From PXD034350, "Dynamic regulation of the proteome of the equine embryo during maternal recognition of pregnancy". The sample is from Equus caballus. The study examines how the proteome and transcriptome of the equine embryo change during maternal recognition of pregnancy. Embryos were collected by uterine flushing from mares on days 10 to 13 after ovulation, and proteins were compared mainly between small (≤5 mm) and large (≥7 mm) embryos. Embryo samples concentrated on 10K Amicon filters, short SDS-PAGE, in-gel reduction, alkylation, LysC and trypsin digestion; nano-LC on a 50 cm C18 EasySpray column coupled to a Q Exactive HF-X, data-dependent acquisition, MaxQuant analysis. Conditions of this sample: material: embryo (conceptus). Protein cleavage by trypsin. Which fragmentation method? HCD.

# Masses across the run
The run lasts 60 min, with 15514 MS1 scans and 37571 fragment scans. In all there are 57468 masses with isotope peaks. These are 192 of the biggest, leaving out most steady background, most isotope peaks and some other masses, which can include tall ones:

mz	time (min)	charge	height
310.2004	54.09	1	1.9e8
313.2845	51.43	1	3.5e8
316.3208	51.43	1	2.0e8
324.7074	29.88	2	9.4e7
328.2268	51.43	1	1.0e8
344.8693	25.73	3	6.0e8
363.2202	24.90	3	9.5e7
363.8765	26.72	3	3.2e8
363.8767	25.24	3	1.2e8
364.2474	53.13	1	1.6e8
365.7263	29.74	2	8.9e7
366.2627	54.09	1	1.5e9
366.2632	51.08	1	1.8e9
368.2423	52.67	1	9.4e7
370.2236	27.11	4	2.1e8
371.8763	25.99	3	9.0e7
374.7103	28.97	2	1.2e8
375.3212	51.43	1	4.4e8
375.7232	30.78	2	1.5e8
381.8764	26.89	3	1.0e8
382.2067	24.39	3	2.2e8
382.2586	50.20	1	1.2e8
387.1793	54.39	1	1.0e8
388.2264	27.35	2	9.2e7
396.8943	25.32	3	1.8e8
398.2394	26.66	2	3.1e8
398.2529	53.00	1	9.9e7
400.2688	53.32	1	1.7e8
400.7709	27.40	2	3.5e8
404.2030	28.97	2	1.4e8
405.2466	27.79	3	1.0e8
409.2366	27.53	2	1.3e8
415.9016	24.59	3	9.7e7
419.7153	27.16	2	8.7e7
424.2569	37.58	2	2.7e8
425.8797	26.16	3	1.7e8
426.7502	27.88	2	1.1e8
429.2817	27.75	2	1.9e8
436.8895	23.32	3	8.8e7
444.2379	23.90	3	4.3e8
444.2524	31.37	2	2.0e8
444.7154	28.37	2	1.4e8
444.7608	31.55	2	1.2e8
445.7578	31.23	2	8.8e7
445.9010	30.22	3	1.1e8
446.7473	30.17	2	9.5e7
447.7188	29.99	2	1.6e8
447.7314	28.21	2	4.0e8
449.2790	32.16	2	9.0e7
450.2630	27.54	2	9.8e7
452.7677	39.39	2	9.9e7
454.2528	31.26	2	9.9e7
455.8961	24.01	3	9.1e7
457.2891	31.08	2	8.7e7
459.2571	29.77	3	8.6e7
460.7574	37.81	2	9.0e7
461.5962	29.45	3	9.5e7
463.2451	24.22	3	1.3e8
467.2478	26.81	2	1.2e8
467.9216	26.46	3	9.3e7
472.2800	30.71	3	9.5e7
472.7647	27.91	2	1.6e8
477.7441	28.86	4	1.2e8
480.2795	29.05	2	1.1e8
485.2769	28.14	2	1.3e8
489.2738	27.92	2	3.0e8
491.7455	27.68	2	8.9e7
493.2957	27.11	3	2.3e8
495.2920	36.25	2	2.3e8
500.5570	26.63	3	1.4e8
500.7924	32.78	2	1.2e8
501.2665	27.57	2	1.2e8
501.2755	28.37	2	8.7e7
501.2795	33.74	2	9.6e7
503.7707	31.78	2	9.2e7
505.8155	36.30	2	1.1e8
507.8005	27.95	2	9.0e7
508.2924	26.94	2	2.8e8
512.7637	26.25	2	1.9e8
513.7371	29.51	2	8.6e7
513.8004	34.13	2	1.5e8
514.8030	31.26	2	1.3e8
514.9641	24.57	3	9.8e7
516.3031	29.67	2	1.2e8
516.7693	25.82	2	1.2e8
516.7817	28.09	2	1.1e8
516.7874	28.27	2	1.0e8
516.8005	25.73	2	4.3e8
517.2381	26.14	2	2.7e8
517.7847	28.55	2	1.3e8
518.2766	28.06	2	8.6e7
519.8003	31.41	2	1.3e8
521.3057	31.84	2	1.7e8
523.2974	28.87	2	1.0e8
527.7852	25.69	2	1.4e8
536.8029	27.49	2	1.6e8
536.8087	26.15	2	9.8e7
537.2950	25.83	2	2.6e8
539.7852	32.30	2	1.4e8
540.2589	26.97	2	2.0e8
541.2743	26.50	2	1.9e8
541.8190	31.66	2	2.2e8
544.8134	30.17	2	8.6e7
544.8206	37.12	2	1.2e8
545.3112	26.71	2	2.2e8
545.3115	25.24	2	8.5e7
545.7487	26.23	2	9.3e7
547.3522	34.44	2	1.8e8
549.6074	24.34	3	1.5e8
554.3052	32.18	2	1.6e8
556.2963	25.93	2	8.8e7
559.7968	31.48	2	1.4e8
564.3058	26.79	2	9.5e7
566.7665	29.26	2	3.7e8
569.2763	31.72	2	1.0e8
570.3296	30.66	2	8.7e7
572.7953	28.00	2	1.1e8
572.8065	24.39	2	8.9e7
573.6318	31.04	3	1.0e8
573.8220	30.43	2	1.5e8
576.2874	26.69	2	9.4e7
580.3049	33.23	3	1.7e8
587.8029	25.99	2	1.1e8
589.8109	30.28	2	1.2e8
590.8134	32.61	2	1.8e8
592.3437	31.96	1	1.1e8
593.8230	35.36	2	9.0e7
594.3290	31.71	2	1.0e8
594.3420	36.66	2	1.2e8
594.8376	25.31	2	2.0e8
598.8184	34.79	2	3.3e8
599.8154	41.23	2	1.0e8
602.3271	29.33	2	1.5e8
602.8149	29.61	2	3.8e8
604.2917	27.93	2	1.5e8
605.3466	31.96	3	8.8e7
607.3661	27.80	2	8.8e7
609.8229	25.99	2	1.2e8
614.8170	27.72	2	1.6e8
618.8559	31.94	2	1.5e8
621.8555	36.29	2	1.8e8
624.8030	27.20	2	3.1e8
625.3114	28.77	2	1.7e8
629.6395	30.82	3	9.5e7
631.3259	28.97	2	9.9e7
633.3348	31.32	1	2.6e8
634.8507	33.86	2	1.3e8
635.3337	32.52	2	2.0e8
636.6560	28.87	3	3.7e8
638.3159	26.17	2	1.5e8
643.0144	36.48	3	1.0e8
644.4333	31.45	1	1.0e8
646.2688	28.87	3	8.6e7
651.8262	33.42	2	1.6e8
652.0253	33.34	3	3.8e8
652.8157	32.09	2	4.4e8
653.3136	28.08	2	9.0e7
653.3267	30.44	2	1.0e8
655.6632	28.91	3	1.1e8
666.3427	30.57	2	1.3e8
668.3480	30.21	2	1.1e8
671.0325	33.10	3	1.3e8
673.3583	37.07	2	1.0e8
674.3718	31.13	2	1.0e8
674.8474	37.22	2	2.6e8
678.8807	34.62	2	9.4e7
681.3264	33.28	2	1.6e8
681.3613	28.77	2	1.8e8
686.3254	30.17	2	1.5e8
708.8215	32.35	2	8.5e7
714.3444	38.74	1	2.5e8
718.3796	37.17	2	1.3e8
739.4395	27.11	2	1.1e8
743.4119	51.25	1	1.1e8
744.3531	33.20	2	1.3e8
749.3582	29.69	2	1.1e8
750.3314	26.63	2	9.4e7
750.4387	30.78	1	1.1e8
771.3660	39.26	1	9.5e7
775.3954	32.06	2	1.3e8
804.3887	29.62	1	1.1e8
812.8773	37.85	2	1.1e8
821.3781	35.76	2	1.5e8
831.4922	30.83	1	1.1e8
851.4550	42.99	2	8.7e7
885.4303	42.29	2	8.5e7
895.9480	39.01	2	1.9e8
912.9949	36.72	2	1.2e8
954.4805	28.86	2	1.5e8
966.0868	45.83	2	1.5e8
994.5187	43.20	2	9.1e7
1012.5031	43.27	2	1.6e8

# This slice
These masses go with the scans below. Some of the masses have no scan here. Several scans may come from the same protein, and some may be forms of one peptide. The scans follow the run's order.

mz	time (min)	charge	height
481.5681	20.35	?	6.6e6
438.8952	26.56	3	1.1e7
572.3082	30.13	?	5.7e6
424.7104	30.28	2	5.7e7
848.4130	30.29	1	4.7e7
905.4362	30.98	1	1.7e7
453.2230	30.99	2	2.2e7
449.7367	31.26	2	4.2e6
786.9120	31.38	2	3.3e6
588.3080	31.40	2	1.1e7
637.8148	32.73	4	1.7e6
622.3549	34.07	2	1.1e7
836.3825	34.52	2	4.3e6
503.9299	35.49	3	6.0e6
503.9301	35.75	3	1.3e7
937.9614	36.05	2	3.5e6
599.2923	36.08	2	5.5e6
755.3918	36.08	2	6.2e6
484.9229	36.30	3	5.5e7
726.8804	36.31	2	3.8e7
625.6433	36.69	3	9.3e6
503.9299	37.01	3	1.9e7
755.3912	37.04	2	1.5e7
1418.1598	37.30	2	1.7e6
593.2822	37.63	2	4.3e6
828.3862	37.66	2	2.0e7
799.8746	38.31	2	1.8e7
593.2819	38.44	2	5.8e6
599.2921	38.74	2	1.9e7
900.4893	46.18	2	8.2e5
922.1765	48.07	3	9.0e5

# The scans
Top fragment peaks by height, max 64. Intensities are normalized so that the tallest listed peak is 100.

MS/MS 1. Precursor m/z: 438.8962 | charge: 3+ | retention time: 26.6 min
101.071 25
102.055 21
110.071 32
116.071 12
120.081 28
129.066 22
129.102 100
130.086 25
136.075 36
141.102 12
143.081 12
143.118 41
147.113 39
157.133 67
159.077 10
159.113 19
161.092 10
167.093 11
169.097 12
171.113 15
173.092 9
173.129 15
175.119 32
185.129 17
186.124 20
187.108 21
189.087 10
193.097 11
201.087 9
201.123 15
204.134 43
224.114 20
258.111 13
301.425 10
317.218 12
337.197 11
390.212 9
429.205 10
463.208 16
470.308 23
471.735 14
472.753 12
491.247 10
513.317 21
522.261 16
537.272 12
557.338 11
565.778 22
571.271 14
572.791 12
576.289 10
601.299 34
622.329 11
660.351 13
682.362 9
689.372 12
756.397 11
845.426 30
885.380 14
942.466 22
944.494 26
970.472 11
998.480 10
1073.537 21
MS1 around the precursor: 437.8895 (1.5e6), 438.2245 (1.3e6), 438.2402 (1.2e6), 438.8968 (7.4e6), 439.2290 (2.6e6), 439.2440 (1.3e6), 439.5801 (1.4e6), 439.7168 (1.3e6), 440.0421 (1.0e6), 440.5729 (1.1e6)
Proposed peptide: ALSTGEK[+57.0215]GFGYK (0.55); or ALSTGE[+57.0215]KGFGYK (0.15); or none of these (0.30)
Same sequence; the site is what is uncertain.
Source protein: Peptidyl-prolyl cis-trans isomerase (PPIA, F6X6A6), if the peptide is right
Fragment annotation (best match):
Imm-E 102.055
Imm-F 120.081
y1-18 129.102
y1-17 130.086
Imm-Y 136.075
y1 147.113
a2 157.133
b2 185.129
K[+57.0215]GF internal 390.212
y8^2 471.735
y9^2 522.261
y10^2 565.778
y11^2 622.329
y6 756.397
y8 942.466

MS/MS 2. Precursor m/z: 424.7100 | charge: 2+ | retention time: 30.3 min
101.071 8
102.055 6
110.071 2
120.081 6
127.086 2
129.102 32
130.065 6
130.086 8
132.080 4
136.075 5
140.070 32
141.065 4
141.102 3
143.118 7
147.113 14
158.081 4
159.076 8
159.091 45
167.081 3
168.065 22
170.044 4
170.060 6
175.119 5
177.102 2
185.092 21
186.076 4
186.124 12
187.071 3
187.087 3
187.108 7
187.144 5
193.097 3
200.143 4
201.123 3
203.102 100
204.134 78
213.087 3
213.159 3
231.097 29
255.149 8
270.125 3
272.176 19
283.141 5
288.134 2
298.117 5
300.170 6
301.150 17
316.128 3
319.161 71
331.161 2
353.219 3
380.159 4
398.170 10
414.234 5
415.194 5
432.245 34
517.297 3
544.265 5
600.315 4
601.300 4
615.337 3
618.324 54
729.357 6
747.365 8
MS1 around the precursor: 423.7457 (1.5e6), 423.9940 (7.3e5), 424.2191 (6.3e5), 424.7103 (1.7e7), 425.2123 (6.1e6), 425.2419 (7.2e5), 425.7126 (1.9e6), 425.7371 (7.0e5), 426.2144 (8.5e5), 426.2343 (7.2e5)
Proposed peptide: TEWLDGK (0.99)
Source protein: Peptidyl-prolyl cis-trans isomerase (PPIA, F6X6A6)
Fragment annotation:
Imm-E 102.055
y1-18 129.102
y1-17 130.086
y1 147.113
Imm-W 159.091
y2-18 186.124
y2-17 187.108
a2 203.102
y2 204.134
b2-18 213.087
b2 231.097
WL-28 internal 272.176
EW-28 internal 288.134
EW-18 internal 298.117
WL internal 300.170
y3-18 301.150
EW internal 316.128
y3 319.161
y4-18 414.234
WLD internal 415.194
y4 432.245
y5-18 600.315
y5-17 601.300
y5 618.324
y6-18 729.357
y6 747.365

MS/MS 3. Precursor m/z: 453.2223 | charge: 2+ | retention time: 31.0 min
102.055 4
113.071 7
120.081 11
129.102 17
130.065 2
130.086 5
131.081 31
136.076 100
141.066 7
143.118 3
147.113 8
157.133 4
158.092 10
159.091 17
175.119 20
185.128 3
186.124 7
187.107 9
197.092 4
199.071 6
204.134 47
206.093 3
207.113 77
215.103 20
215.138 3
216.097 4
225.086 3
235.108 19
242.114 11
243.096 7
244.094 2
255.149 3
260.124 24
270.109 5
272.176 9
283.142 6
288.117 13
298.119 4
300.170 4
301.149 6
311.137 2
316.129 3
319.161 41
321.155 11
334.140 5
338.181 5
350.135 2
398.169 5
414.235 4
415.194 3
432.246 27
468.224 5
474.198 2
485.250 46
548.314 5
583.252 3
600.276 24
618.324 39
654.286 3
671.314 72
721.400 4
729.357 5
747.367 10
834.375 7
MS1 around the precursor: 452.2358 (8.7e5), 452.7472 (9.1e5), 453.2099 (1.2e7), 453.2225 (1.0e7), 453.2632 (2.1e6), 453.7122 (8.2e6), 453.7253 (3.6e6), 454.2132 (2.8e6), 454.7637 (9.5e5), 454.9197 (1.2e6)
Compared with scan 2, this peptide measures about 57.02 Da heavier. The peaks in common include scan 2's y1, y2, y3, y4, y5 and y6. Moved by the same mass: that scan's b2 to 288.117.
Proposed peptide: [+57.0215]-TEWLDGK (0.90)
Source protein: Peptidyl-prolyl cis-trans isomerase (PPIA, F6X6A6)
Fragment annotation:
Imm-E 102.055
y1-18 129.102
y1-17 130.086
a1 131.081
y1 147.113
Imm-W 159.091
y2-18 186.124
y2-17 187.107
y2 204.134
a2 260.124
b2-18 270.109
b2 288.117
y3-18 301.149
y3 319.161
y4-18 414.235
WLD internal 415.194
y4 432.246
b3 474.198
y5 618.324
y6-18 729.357
y6 747.367

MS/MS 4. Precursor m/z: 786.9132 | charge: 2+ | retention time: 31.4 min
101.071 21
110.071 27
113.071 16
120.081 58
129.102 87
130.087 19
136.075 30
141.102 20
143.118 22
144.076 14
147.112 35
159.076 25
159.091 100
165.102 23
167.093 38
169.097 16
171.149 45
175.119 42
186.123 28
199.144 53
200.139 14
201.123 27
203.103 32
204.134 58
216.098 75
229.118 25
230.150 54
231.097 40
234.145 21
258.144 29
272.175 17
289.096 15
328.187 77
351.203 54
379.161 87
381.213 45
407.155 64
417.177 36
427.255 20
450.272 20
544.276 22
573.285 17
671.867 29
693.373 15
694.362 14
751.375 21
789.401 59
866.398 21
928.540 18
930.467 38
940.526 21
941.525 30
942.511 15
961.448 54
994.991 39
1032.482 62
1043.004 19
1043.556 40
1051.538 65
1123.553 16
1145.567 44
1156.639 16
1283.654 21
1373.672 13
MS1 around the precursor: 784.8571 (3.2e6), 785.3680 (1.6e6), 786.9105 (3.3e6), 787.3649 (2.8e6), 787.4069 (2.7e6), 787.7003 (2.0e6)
Against scan 2, the neutral mass is about 724.41 Da heavier. Recurring here: scan 2's b2, y1 and y2. Moved by the same mass: that scan's y3 to 1043.556 (y9 here), y4 to 1156.639 (y10 here).
Proposed peptide: TEWLDGKH[+57.0215]VVFGK (0.60); or TEWLDGK[+57.0215]HVVFGK (0.15); or none of these (0.25)
Same sequence; the site is what is uncertain.
Source protein: Peptidyl-prolyl cis-trans isomerase (PPIA, F6X6A6), if the peptide is right
Fragment annotation (best match):
Imm-H 110.071
Imm-F 120.081
y1-18 129.102
y1-17 130.087
y1 147.112
Imm-W 159.091
y2-18 186.123
a2 203.103
y2 204.134
b2 231.097
y3 351.203
b3 417.177
y4 450.272
y11^2 671.867
y8 928.540
y9 1043.556
b9 1123.553
y10 1156.639

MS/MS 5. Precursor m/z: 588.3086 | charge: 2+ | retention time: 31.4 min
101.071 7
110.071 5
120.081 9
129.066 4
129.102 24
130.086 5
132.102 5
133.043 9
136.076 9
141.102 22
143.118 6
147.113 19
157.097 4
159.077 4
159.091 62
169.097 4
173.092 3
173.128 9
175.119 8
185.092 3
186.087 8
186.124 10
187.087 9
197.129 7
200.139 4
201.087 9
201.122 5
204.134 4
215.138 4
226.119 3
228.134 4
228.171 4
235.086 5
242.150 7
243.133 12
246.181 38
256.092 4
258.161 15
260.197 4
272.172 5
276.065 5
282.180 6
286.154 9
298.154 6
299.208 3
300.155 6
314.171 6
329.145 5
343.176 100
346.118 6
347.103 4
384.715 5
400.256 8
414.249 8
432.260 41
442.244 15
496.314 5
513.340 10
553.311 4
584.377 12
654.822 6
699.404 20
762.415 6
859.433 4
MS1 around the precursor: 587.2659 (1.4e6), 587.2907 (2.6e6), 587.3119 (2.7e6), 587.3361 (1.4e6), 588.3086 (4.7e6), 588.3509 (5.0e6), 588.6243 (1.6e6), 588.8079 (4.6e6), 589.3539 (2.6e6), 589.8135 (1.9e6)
Proposed peptide: [+57.0215]-KITIADC[+57.0215]GQI (0.35); or none of these (0.65)
Source protein: Peptidyl-prolyl cis-trans isomerase (PPIA, F6X6A6), if the peptide is right
Fragment annotation:
Imm-Q 101.071
y1 132.102
Imm-C(cam) 133.043
b1 186.124
y2-18 242.150
y2-17 243.133
b2-17 282.180
b2 299.208
y3-17 300.155
b3 400.256
b4-17 496.314
b4 513.340
b5 584.377
b6 699.404
b7 859.433

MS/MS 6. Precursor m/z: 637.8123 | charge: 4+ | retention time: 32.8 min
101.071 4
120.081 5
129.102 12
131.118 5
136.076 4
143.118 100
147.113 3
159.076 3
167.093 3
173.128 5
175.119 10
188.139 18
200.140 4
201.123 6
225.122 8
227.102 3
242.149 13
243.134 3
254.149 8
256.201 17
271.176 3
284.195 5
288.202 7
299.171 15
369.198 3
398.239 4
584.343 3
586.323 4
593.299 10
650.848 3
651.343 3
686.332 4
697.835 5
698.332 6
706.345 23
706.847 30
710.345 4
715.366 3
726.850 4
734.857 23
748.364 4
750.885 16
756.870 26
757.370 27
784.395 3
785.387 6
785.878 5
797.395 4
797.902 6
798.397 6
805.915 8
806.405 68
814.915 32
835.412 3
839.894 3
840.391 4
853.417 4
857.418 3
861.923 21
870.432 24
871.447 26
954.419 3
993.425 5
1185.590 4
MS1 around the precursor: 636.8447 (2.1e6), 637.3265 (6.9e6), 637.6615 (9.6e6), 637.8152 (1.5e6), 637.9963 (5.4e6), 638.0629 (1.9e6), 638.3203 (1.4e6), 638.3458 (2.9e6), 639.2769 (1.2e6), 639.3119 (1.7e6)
Proposed peptide: no confident match

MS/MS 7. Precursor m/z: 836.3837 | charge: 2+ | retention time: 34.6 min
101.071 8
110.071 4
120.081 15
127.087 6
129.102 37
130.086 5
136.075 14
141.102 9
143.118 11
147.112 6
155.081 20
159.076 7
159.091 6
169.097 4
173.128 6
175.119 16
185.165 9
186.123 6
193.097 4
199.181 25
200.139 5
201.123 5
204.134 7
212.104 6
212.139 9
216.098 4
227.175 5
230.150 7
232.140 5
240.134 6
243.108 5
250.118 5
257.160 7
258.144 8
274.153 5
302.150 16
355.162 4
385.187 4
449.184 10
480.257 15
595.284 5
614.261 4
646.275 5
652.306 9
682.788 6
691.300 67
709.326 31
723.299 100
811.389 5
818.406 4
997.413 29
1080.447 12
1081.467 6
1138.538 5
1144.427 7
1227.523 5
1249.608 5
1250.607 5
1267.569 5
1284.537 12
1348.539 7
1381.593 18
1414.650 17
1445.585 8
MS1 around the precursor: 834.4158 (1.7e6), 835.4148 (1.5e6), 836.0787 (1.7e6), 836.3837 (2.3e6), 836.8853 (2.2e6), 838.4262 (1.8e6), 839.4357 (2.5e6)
Proposed peptide: no reliable match

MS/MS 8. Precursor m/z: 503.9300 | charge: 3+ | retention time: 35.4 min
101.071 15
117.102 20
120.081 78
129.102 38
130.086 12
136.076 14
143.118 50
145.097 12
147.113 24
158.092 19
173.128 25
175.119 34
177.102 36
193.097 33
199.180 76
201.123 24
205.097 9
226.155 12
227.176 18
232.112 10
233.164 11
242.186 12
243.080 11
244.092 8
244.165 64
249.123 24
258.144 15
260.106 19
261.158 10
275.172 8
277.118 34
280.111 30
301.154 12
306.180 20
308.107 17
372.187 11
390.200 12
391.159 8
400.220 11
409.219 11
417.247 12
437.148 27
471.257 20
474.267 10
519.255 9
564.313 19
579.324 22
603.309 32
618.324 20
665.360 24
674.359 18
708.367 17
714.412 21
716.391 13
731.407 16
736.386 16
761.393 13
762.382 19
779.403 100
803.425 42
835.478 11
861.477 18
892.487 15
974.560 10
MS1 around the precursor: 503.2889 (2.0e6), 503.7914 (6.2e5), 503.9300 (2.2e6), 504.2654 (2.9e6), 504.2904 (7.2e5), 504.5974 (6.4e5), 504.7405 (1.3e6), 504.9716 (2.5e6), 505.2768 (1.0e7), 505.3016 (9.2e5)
Proposed peptide: VC[+57.0215]FELFAD[+57.0215]KVPK (0.50); or VC[+57.0215]FELFADK[+57.0215]VPK (0.20); or none of these (0.30)
Same sequence; the site is what is uncertain.
Source protein: Peptidyl-prolyl cis-trans isomerase (PPIA, F6X6A6), if the peptide is right
Fragment annotation (best match):
Imm-F 120.081
y1-18 129.102
y1-17 130.086
y1 147.113
y2-18 226.155
a2 232.112
y2 244.165
b2 260.106
y6 714.412
y7 861.477
y8 974.560

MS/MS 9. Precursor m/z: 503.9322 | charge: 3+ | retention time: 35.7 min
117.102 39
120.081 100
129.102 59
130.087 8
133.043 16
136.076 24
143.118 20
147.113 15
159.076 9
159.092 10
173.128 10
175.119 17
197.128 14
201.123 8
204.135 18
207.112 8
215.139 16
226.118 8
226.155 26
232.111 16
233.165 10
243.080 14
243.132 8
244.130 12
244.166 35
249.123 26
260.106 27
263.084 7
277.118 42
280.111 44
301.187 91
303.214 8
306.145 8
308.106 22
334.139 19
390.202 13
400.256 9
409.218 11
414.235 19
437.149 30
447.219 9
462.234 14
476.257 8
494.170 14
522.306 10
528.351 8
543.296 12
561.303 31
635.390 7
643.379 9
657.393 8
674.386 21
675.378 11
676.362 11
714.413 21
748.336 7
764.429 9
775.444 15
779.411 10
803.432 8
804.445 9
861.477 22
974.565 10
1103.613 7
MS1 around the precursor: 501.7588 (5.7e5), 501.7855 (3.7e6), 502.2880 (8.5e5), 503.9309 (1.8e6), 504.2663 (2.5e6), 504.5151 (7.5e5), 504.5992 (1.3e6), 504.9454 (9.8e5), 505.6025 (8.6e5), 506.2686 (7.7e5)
Proposed peptide: VC[+57.0215]FELFADK[+57.0215]VPK (0.45); or VC[+57.0215]FELFAD[+57.0215]KVPK (0.05); or none of these (0.50)
Same sequence; the site is what is uncertain.
Source protein: Peptidyl-prolyl cis-trans isomerase (PPIA, F6X6A6), if the peptide is right
Fragment annotation (best match):
Imm-F 120.081
y1-18 129.102
y1-17 130.087
Imm-C(cam) 133.043
y1 147.113
y2-18 226.155
a2 232.111
y2 244.166
b2 260.106
FAD internal 334.139
FEL internal 390.202
C[+57.0215]FE internal 437.149
y4 528.351
y5 643.379
y6 714.413
y7 861.477
y8 974.565
y9 1103.613

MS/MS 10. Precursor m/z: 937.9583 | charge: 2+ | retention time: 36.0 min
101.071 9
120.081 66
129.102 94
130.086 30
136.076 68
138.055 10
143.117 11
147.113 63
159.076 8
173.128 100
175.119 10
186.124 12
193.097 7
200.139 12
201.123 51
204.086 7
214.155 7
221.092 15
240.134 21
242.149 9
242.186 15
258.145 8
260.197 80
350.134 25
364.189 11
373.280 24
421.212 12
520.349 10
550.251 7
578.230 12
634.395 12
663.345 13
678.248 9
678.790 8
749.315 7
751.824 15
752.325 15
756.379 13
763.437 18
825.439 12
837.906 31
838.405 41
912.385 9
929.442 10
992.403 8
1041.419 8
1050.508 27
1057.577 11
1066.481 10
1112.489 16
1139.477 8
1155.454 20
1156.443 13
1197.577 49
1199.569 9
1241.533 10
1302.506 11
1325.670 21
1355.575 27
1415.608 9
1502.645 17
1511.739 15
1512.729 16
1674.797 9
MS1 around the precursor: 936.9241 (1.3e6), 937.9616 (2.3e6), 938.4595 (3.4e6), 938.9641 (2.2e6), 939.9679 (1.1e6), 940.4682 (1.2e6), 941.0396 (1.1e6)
Proposed peptide: SIYGEKFD[+57.0215]DENFILK (0.40); or SIYGEKFDD[+57.0215]ENFILK (0.35); or none of these (0.25)
Same sequence; the site is what is uncertain.
Source protein: Peptidyl-prolyl cis-trans isomerase (PPIA, F6X6A6), if the peptide is right
Fragment annotation (best match):
Imm-F 120.081
y1-18 129.102
y1-17 130.086
Imm-Y 136.076
y1 147.113
a2 173.128
YG-28 internal 193.097
b2 201.123
YG internal 221.092
EK-18 internal 240.134
y2-18 242.186
EK internal 258.145
y2 260.197
YGE internal 350.134
b3 364.189
y3 373.280
b4 421.212
y4 520.349
b5 550.251
y5 634.395
y10^2 663.345
b12^2 751.824
b12^2 M+1 752.325
y12^2 756.379
y6 763.437
y13^2 837.906
y13^2 M+1 838.405
precursor-17^2 929.442
y8 1050.508
b9 1112.489
y9 1197.577
b10 1241.533
y10 1325.670
b11 1355.575
b12 1502.645
y12 1511.739
y12 M+1 1512.729
y13 1674.797

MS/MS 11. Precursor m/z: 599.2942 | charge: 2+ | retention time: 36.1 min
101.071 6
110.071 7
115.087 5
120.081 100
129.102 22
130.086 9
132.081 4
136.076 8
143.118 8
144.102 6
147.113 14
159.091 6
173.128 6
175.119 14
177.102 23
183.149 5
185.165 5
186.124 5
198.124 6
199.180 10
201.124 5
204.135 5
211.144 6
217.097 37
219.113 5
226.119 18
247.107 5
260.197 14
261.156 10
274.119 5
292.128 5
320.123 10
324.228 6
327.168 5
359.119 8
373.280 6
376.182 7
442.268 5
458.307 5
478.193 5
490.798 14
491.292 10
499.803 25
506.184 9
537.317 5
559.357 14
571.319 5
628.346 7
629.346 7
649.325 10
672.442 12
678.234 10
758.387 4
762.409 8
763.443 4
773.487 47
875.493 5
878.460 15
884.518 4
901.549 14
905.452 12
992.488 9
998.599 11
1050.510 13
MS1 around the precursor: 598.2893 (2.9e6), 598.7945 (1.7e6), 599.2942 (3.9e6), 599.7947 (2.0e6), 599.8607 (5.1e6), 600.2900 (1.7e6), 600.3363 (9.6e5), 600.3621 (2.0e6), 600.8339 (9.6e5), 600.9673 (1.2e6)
Proposed peptide: FD[+57.0215]DENFILK (0.80); or [+57.0215]-FDDENFILK (0.10)
Same sequence; the site is what is uncertain.
Source protein: Peptidyl-prolyl cis-trans isomerase (PPIA, F6X6A6)
Fragment annotation (best match):
Imm-F 120.081
y1-18 129.102
y1-17 130.086
y1 147.113
y2 260.197
a2 292.128
b2 320.123
DEN internal 359.119
y3 373.280
DENF internal 506.184
b5 678.234
y7 878.460
y8 1050.510

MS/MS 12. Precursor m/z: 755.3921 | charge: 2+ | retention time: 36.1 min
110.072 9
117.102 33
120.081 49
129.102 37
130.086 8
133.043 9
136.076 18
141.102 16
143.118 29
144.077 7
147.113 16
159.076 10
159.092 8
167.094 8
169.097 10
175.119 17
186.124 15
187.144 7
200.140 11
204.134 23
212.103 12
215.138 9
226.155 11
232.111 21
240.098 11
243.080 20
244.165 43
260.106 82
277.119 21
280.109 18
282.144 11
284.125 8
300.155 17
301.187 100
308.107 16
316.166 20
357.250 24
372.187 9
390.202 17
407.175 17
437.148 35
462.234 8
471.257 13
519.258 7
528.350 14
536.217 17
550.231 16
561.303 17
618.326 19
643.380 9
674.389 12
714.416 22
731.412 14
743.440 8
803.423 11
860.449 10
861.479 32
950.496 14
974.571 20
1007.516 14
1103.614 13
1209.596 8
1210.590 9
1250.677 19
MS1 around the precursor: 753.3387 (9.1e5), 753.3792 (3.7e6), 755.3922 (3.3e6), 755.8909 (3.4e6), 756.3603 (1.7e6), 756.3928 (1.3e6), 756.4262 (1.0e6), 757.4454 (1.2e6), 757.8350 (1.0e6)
Proposed peptide: VC[+57.0215]FELFADK[+57.0215]VPK (0.70); or none of these (0.30)
Source protein: Peptidyl-prolyl cis-trans isomerase (PPIA, F6X6A6), if the peptide is right
Fragment annotation:
Imm-F 120.081
y1-18 129.102
y1-17 130.086
Imm-C(cam) 133.043
y1 147.113
y2-18 226.155
a2 232.111
y2 244.165
b2 260.106
ADK[+57.0215] internal 372.187
FEL internal 390.202
b3 407.175
C[+57.0215]FE internal 437.148
ADK[+57.0215]V internal 471.257
FADK[+57.0215] internal 519.258
y4 528.350
b4 536.217
C[+57.0215]FEL internal 550.231
y5 643.380
y6 714.416
y7 861.479
y8 974.571
y9 1103.614
y10 1250.677

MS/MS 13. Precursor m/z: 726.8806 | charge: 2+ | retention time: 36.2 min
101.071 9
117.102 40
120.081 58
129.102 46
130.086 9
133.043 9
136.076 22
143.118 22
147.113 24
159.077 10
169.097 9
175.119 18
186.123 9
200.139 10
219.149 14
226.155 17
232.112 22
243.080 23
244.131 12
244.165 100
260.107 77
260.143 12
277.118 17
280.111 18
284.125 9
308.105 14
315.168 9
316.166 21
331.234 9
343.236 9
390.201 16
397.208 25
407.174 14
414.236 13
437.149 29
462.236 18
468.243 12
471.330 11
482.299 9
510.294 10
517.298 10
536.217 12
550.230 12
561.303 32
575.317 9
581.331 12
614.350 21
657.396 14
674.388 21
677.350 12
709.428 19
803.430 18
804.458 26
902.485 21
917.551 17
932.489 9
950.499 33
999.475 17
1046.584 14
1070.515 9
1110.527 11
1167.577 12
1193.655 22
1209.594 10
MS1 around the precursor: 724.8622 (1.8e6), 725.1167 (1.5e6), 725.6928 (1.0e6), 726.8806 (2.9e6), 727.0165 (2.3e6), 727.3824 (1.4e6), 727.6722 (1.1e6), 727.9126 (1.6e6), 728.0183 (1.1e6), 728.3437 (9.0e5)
Proposed peptide: VC[+57.0215]FELFADKVPK (0.99)
Source protein: Peptidyl-prolyl cis-trans isomerase (PPIA, F6X6A6)
Fragment annotation:
Imm-F 120.081
y1-18 129.102
y1-17 130.086
Imm-C(cam) 133.043
y1 147.113
y2-18 226.155
a2 232.112
y2 244.165
b2 260.107
ADK internal 315.168
y3 343.236
FEL internal 390.201
b3 407.174
ADKV internal 414.236
C[+57.0215]FE internal 437.149
FADK internal 462.236
y4 471.330
b4 536.217
C[+57.0215]FEL internal 550.230
y6 657.396
y11^2 677.350
y7 804.458
y8 917.551
y9 1046.584
b9 1110.527
y10 1193.655
b10 1209.594

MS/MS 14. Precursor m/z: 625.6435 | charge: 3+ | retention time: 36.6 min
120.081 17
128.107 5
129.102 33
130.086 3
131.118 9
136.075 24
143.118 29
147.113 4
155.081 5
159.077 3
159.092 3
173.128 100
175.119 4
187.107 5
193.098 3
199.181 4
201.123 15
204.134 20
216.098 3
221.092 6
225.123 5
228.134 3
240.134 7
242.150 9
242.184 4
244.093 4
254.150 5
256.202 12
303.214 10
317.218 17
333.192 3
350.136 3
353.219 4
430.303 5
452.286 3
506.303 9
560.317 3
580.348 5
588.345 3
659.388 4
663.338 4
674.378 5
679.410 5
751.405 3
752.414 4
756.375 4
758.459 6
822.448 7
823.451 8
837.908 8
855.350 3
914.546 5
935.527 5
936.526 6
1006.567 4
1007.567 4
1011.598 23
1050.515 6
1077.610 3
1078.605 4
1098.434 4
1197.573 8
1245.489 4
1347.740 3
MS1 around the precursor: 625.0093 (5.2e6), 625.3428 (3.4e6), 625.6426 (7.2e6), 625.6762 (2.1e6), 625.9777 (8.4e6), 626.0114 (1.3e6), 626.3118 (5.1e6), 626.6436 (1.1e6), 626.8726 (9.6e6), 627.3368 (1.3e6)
Proposed peptide: no peptide assigned

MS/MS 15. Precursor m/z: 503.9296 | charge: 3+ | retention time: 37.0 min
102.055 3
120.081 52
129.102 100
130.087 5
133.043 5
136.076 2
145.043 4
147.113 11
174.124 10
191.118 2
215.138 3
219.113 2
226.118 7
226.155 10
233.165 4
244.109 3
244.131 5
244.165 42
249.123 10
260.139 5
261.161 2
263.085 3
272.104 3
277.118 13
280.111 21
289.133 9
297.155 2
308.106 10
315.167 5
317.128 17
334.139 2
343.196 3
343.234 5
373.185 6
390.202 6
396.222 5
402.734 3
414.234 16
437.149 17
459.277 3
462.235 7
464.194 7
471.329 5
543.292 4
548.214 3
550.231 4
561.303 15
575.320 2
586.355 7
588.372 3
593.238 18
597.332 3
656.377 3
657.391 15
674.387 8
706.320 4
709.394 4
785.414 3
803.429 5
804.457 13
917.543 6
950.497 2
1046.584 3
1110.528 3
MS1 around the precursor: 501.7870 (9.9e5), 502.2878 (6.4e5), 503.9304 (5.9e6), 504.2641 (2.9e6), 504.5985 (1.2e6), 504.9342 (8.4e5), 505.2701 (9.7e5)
Compared with scan 13, the neutral mass is about 57.02 Da heavier. The peaks in common include scan 13's y1, y2, y3, y4, y6, y7, y8 and y9. Moved by the same mass: scan 13's b2 to 317.128, b3 to 464.194, b4 to 593.238.
Proposed peptide: [+57.0215]-VC[+57.0215]FELFADKVPK (0.90)
Source protein: Peptidyl-prolyl cis-trans isomerase (PPIA, F6X6A6)
Fragment annotation:
Imm-E 102.055
Imm-F 120.081
a1 129.102
y1-17 130.087
Imm-C(cam) 133.043
y1 147.113
FA-28 internal 191.118
FA internal 219.113
y2-18 226.155
LF-28 internal 233.165
DK internal 244.131
y2 244.165
FE-28 internal 249.123
LF internal 261.161
FE internal 277.118
C[+57.0215]F-28 internal 280.111
a2 289.133
C[+57.0215]F internal 308.106
ADK internal 315.167
b2 317.128
FAD internal 334.139
DKV internal 343.196
y3 343.234
FEL internal 390.202
y7^2 402.734
ADKV internal 414.234
C[+57.0215]FE internal 437.149
y8^2 459.277
FADK internal 462.235
b3 464.194
y4 471.329
C[+57.0215]FEL internal 550.231
y5 586.355
b4 593.238
y10^2 597.332
y6 657.391
b5 706.320
y7 804.457
y8 917.543
y9 1046.584

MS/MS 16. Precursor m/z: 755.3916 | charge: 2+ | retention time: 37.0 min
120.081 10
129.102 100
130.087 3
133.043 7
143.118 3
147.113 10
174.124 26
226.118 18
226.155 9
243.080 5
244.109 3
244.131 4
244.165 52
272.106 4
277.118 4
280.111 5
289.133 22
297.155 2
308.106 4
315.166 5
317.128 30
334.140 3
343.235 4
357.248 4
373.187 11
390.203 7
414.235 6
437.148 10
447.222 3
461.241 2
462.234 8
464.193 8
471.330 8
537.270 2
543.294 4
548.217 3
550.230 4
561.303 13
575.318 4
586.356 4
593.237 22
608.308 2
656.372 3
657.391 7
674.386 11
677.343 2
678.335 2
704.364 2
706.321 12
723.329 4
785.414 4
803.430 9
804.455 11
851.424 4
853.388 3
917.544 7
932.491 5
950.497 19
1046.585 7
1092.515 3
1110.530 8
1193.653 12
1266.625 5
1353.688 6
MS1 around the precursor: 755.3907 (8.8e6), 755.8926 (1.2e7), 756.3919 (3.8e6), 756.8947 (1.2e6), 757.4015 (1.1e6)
Same neutral mass as scan 15, in a different charge state and at about the same time. Shared peaks include scan 15's y2, y3, y4, y5, y6, y7, y8 and y9.
Proposed peptide: [+57.0215]-VC[+57.0215]FELFADKVPK (0.90)
Source protein: Peptidyl-prolyl cis-trans isomerase (PPIA, F6X6A6)
Fragment annotation:
Imm-F 120.081
a1 129.102
y1-17 130.087
Imm-C(cam) 133.043
y1 147.113
y2-18 226.155
DK internal 244.131
y2 244.165
FE internal 277.118
C[+57.0215]F-28 internal 280.111
a2 289.133
C[+57.0215]F internal 308.106
ADK internal 315.166
b2 317.128
FAD internal 334.140
y3 343.235
FEL internal 390.203
ADKV internal 414.235
C[+57.0215]FE internal 437.148
LFAD internal 447.222
ELFA internal 461.241
FADK internal 462.234
b3 464.193
y4 471.330
FELF internal 537.270
C[+57.0215]FEL internal 550.230
y5 586.356
b4 593.237
y6 657.391
y11^2 677.343
b5 706.321
y7 804.455
b6 853.388
y8 917.544
y9 1046.585
y10 1193.653
b10 1266.625
y11 1353.688

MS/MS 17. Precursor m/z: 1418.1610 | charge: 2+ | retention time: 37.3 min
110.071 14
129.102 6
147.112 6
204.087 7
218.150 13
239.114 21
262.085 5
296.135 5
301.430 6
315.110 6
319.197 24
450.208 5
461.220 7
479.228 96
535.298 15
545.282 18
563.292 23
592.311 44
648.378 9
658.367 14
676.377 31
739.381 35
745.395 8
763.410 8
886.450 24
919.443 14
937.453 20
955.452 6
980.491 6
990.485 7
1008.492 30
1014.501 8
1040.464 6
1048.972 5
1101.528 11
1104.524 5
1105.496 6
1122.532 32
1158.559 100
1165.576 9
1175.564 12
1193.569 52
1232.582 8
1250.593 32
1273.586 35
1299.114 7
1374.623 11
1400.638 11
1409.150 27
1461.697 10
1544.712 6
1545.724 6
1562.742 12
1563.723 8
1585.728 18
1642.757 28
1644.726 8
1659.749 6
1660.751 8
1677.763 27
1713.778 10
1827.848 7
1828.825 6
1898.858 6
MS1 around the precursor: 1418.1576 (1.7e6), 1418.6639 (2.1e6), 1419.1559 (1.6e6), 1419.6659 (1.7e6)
Proposed peptide: HTGPGILSM[+15.9949]ANAGPNT[+27.9949]NGSQFFIC[+57.0215]TAK (0.75); or none of these (0.25)
Source protein: Peptidyl-prolyl cis-trans isomerase (PPIA, F6X6A6), if the peptide is right
Fragment annotation:
Imm-H 110.071
y1-18 129.102
y1 147.112
y2 218.150
b2 239.114
C[+57.0215]T internal 262.085
b3 296.135
y3 319.197
b5 450.208
y4-18 461.220
y4 479.228
a6 535.298
b6-18 545.282
b6 563.292
y5 592.311
a7 648.378
b7-18 658.367
b7 676.377
y6 739.381
b8-18 745.395
b8 763.410
y7 886.450
y8 1014.501
b21-17^2 1040.464
b21^2 1048.972
y9 1101.528
y10 1158.559
y22^2 1193.569
y25^2 1299.114
precursor-18^2 1409.150
b16-18 1545.724
b16 1563.723
b17-18 1659.749
b17-17 1660.751
b17 1677.763

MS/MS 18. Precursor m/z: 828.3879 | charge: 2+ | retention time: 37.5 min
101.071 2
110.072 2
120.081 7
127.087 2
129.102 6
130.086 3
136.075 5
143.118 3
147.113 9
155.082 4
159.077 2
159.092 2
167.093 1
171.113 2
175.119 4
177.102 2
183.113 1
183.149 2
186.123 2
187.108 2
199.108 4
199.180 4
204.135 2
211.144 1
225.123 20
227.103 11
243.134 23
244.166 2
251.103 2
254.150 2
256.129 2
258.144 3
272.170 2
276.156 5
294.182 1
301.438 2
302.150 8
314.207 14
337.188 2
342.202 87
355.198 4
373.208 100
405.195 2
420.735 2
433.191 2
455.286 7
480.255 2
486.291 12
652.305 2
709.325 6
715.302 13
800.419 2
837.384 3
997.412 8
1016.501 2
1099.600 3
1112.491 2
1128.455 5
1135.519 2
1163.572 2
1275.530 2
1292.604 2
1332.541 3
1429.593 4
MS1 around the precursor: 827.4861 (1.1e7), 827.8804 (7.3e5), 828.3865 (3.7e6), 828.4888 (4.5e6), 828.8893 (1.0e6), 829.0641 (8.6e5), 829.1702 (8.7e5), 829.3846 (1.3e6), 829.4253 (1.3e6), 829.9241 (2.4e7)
Proposed peptide: no peptide assigned

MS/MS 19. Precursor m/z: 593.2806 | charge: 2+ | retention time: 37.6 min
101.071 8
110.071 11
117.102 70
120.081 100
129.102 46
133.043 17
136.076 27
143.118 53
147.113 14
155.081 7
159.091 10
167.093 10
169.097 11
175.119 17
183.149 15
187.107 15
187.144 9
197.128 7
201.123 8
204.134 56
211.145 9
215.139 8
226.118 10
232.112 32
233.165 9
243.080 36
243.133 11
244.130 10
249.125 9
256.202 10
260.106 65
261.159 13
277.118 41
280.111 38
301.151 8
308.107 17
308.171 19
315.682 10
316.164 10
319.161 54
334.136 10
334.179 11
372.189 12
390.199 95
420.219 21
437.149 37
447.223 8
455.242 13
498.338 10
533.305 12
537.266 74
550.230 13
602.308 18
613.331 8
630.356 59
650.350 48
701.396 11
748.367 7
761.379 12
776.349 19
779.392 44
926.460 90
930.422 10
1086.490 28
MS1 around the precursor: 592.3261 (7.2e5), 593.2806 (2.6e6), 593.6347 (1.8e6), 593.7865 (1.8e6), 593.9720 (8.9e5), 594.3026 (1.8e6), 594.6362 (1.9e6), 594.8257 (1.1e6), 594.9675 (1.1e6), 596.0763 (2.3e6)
Against scan 13, this peptide measures about 267.20 Da lighter. Shared peaks include scan 13's b2 and y1. Shifted by that mass: scan 13's y6 to 390.199 (y3 here), y7 to 537.266 (y4 here), y8 to 650.350 (y5 here), y9 to 779.392 (y6 here), y10 to 926.460 (y7 here).
Proposed peptide: VC[+57.0215]FELFAD[+57.0215]K (0.65); or VC[+57.0215]FELFADK[+57.0215] (0.10); or none of these (0.25)
Same sequence; the site is what is uncertain.
Source protein: Peptidyl-prolyl cis-trans isomerase (PPIA, F6X6A6), if the peptide is right
Fragment annotation (best match):
Imm-F 120.081
y1-18 129.102
Imm-C(cam) 133.043
y1 147.113
EL-28 internal 215.139
a2 232.112
LF-28 internal 233.165
EL internal 243.133
FE-28 internal 249.125
b2 260.106
LF internal 261.159
FE internal 277.118
C[+57.0215]F-28 internal 280.111
y2-18 301.151
C[+57.0215]F internal 308.107
y2 319.161
y3-18 372.189
y3 390.199
C[+57.0215]FE internal 437.149
y4 537.266
C[+57.0215]FEL internal 550.230
y5 650.350
y6-18 761.379
y6 779.392
y7 926.460
y8 1086.490

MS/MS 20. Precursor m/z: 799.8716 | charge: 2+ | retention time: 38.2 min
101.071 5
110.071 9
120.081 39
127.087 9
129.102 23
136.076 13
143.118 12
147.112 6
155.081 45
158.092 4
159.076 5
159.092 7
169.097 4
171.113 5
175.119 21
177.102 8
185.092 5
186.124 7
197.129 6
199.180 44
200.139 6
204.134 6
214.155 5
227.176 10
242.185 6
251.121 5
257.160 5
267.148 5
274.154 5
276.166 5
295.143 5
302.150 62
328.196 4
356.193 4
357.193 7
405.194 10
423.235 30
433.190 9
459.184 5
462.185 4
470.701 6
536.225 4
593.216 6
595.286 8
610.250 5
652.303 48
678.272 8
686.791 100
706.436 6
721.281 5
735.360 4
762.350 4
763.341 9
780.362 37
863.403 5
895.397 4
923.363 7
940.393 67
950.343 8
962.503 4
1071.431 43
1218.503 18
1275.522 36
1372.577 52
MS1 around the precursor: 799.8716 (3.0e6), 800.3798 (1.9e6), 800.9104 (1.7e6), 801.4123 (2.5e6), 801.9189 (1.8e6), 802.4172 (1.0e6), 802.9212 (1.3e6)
Proposed peptide: IIPGFMC[+57.0215]QGGDFTR (0.99)
Source protein: Peptidyl-prolyl cis-trans isomerase (PPIA, F6X6A6)
Fragment annotation:
Imm-Q 101.071
Imm-F 120.081
PG-28 internal 127.087
PG internal 155.081
y1-17 158.092
y1 175.119
a2 199.180
b2 227.176
y2 276.166
PGF internal 302.150
y3 423.235
PGFM internal 433.190
y8-17^2 462.185
y8^2 470.701
y9^2 536.225
y5 595.286
y6 652.303
y12-17^2 678.272
y12^2 686.791
PGFMC[+57.0215]Q internal 721.281
y7-18 762.350
y7-17 763.341
y7 780.362
y8-17 923.363
y8 940.393
y9 1071.431
y10 1218.503
y11 1275.522
y12 1372.577

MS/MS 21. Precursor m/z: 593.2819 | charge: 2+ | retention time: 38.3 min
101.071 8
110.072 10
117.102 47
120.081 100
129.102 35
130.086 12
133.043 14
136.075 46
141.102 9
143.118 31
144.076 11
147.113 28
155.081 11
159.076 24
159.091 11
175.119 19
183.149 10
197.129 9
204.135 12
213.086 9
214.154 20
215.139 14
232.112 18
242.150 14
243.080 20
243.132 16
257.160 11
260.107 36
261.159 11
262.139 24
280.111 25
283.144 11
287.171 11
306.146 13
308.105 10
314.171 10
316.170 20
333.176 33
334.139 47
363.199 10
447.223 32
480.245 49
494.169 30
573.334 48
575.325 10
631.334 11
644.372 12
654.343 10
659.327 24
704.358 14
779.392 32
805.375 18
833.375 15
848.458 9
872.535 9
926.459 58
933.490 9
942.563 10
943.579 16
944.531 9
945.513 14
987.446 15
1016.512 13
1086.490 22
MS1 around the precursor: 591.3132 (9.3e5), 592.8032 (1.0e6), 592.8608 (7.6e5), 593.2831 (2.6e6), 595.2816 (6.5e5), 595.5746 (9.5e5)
Relative to scan 13, the neutral mass is about 267.20 Da lighter. Recurring here: scan 13's b2 and y1. Shifted by that mass: that scan's y9 to 779.392 (y6 here), y10 to 926.459 (y7 here).
Proposed peptide: VC[+57.0215]FE[+57.0215]LFADK (0.75); or none of these (0.25)
Source protein: Peptidyl-prolyl cis-trans isomerase (PPIA, F6X6A6), if the peptide is right
Fragment annotation:
Imm-F 120.081
y1-18 129.102
y1-17 130.086
Imm-C(cam) 133.043
y1 147.113
a2 232.112
b2 260.107
y2 262.139
y3 333.176
FAD internal 334.139
FE[+57.0215]L internal 447.223
y4 480.245
C[+57.0215]FE[+57.0215] internal 494.169
y6 779.392
y7 926.459
y8 1086.490

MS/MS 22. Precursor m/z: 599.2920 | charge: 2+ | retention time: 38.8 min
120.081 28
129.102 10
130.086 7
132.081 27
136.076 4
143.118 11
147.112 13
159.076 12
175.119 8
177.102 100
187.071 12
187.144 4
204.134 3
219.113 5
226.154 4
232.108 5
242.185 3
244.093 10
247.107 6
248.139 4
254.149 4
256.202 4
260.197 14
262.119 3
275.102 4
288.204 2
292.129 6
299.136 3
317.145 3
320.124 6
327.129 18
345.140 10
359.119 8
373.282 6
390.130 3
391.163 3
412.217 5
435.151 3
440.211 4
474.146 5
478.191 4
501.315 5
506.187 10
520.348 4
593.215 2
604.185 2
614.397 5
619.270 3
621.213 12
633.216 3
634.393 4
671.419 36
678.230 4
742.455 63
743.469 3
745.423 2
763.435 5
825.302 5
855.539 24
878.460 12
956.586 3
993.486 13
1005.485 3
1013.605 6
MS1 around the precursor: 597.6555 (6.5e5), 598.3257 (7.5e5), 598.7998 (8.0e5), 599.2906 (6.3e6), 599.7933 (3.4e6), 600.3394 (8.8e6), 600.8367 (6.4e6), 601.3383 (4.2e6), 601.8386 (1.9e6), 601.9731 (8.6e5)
Proposed peptide: [+57.0215]-FDDENFILK (0.90)
Source protein: Peptidyl-prolyl cis-trans isomerase (PPIA, F6X6A6)
Fragment annotation:
Imm-F 120.081
y1-18 129.102
y1-17 130.086
y1 147.112
a1 177.102
y2-18 242.185
y2 260.197
a2 292.129
b2 320.124
DEN internal 359.119
y3 373.282
ENF internal 391.163
b3 435.151
DDEN internal 474.146
DENF internal 506.187
y4 520.348
y5 634.393
b5 678.230
y6-18 745.423
y6 763.435
b6 825.302
y7 878.460
y8 993.486

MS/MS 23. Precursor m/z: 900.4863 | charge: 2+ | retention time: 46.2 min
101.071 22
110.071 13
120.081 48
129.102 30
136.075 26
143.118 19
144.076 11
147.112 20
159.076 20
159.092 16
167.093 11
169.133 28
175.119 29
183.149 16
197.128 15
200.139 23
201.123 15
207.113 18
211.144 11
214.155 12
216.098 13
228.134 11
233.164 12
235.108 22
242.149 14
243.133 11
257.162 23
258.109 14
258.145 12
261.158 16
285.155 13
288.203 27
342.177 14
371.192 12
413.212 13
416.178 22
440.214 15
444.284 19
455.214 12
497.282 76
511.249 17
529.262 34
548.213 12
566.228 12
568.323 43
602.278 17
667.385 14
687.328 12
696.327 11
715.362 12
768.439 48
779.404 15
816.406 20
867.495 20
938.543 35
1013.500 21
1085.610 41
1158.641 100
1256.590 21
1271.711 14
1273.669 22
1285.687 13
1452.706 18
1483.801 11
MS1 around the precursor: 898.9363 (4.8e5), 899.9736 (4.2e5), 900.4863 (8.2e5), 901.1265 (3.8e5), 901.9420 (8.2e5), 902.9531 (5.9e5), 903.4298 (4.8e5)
Proposed peptide: ASQELIPIEDFITPVK (0.90)
Source protein: Large ribosomal subunit protein mL40 (MRPL40, A0A9L0TIR7)
Fragment annotation:
Imm-Q 101.071
Imm-F 120.081
y1-18 129.102
y1 147.112
b2 159.076
QEL internal 371.192
b4 416.178
y4 444.284
PIED internal 455.214
b5-18 511.249
b5 529.262
PIEDF internal 602.278
PIEDFI internal 715.362
y10 1158.641

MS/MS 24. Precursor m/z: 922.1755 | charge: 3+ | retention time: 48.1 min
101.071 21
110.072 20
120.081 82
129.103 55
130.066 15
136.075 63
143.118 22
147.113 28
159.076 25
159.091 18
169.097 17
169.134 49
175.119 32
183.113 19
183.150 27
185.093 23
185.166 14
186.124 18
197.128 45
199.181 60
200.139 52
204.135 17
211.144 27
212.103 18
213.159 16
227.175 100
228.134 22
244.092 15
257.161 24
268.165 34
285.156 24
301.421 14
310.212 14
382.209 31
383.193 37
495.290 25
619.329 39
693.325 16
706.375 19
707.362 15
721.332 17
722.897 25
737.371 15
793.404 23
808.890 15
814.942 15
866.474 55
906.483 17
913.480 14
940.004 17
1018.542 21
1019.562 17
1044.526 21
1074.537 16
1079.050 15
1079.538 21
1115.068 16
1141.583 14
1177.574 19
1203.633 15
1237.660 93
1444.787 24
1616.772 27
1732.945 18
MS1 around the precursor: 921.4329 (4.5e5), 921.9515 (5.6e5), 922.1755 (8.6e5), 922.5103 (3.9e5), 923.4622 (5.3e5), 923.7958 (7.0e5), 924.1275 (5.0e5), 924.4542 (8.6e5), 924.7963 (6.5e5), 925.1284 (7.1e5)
Proposed peptide: LLLPVADYFPGVQLPPHLSPFVSEK with an M+1 precursor (0.90)
Source protein: Pescadillo homolog (PES1, F6RB00)
Fragment annotation:
Imm-Q 101.071
Imm-H 110.072
Imm-F 120.081
y1-18 129.103
y2-17^2 130.066
Imm-Y 136.075
y1 147.113
a2 199.181
b2 227.175
PVA internal 268.165
GVQ internal 285.156
LPV internal 310.212
PGVQ internal 382.209
PVAD internal 383.193
PGVQL internal 495.290
y11^2 619.329
PVADYF internal 693.325
y6 706.375
y7 793.404
y16^2 866.474
y8 906.483
y17^2 940.004
y19^2 1079.050
y22-18^2 1203.633
y11 1237.660

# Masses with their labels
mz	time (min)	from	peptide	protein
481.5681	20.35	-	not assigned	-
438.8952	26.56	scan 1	ALSTGEK[+57.0215]GFGYK (uncertain)	PPIA, if the peptide is right
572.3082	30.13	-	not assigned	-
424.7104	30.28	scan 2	TEWLDGK	PPIA
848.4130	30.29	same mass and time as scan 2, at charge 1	TEWLDGK	PPIA
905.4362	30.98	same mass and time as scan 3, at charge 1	[+57.0215]-TEWLDGK	PPIA
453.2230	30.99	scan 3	[+57.0215]-TEWLDGK	PPIA
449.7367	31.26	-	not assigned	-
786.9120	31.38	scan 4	TEWLDGKH[+57.0215]VVFGK (uncertain)	PPIA, if the peptide is right
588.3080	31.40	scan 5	[+57.0215]-KITIADC[+57.0215]GQI (only a guess)	PPIA, if the peptide is right
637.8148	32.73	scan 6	not assigned	-
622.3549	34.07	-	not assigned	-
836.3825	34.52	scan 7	not assigned	-
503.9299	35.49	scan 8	VC[+57.0215]FELFAD[+57.0215]KVPK (uncertain)	PPIA, if the peptide is right
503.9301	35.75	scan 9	VC[+57.0215]FELFADK[+57.0215]VPK (only a guess)	PPIA, if the peptide is right
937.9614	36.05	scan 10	SIYGEKFD[+57.0215]DENFILK (only a guess)	PPIA, if the peptide is right
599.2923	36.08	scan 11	FD[+57.0215]DENFILK (site uncertain)	PPIA
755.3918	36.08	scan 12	VC[+57.0215]FELFADK[+57.0215]VPK (uncertain)	PPIA, if the peptide is right
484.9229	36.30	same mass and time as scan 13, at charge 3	VC[+57.0215]FELFADKVPK	PPIA
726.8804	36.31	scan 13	VC[+57.0215]FELFADKVPK	PPIA
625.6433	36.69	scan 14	not assigned	-
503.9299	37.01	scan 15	[+57.0215]-VC[+57.0215]FELFADKVPK	PPIA
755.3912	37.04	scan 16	[+57.0215]-VC[+57.0215]FELFADKVPK	PPIA
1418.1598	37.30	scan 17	HTGPGILSM[+15.9949]ANAGPNT[+27.9949]NGSQFFIC[+57.0215]TAK (uncertain)	PPIA, if the peptide is right
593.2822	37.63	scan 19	VC[+57.0215]FELFAD[+57.0215]K (uncertain)	PPIA, if the peptide is right
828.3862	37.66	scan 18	not assigned	-
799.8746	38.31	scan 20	IIPGFMC[+57.0215]QGGDFTR	PPIA
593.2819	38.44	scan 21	VC[+57.0215]FE[+57.0215]LFADK (uncertain)	PPIA, if the peptide is right
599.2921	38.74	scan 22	[+57.0215]-FDDENFILK	PPIA
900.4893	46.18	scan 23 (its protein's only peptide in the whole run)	ASQELIPIEDFITPVK	MRPL40 (rests on one peptide)
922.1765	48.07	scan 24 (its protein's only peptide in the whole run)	LLLPVADYFPGVQLPPHLSPFVSEK with an M+1 precursor	PES1 (rests on one peptide)

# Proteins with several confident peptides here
- Scans 2, 3, 11, 13, 15, 16, 20 and 22: 4 peptides of Peptidyl-prolyl cis-trans isomerase (PPIA, F6X6A6). These scans cover residues 20-31, 56-69, 83-91 and 119-125 of its 164 residues. Scans 1, 4, 5, 8, 9, 10, 12, 17, 19 and 21 may belong here too.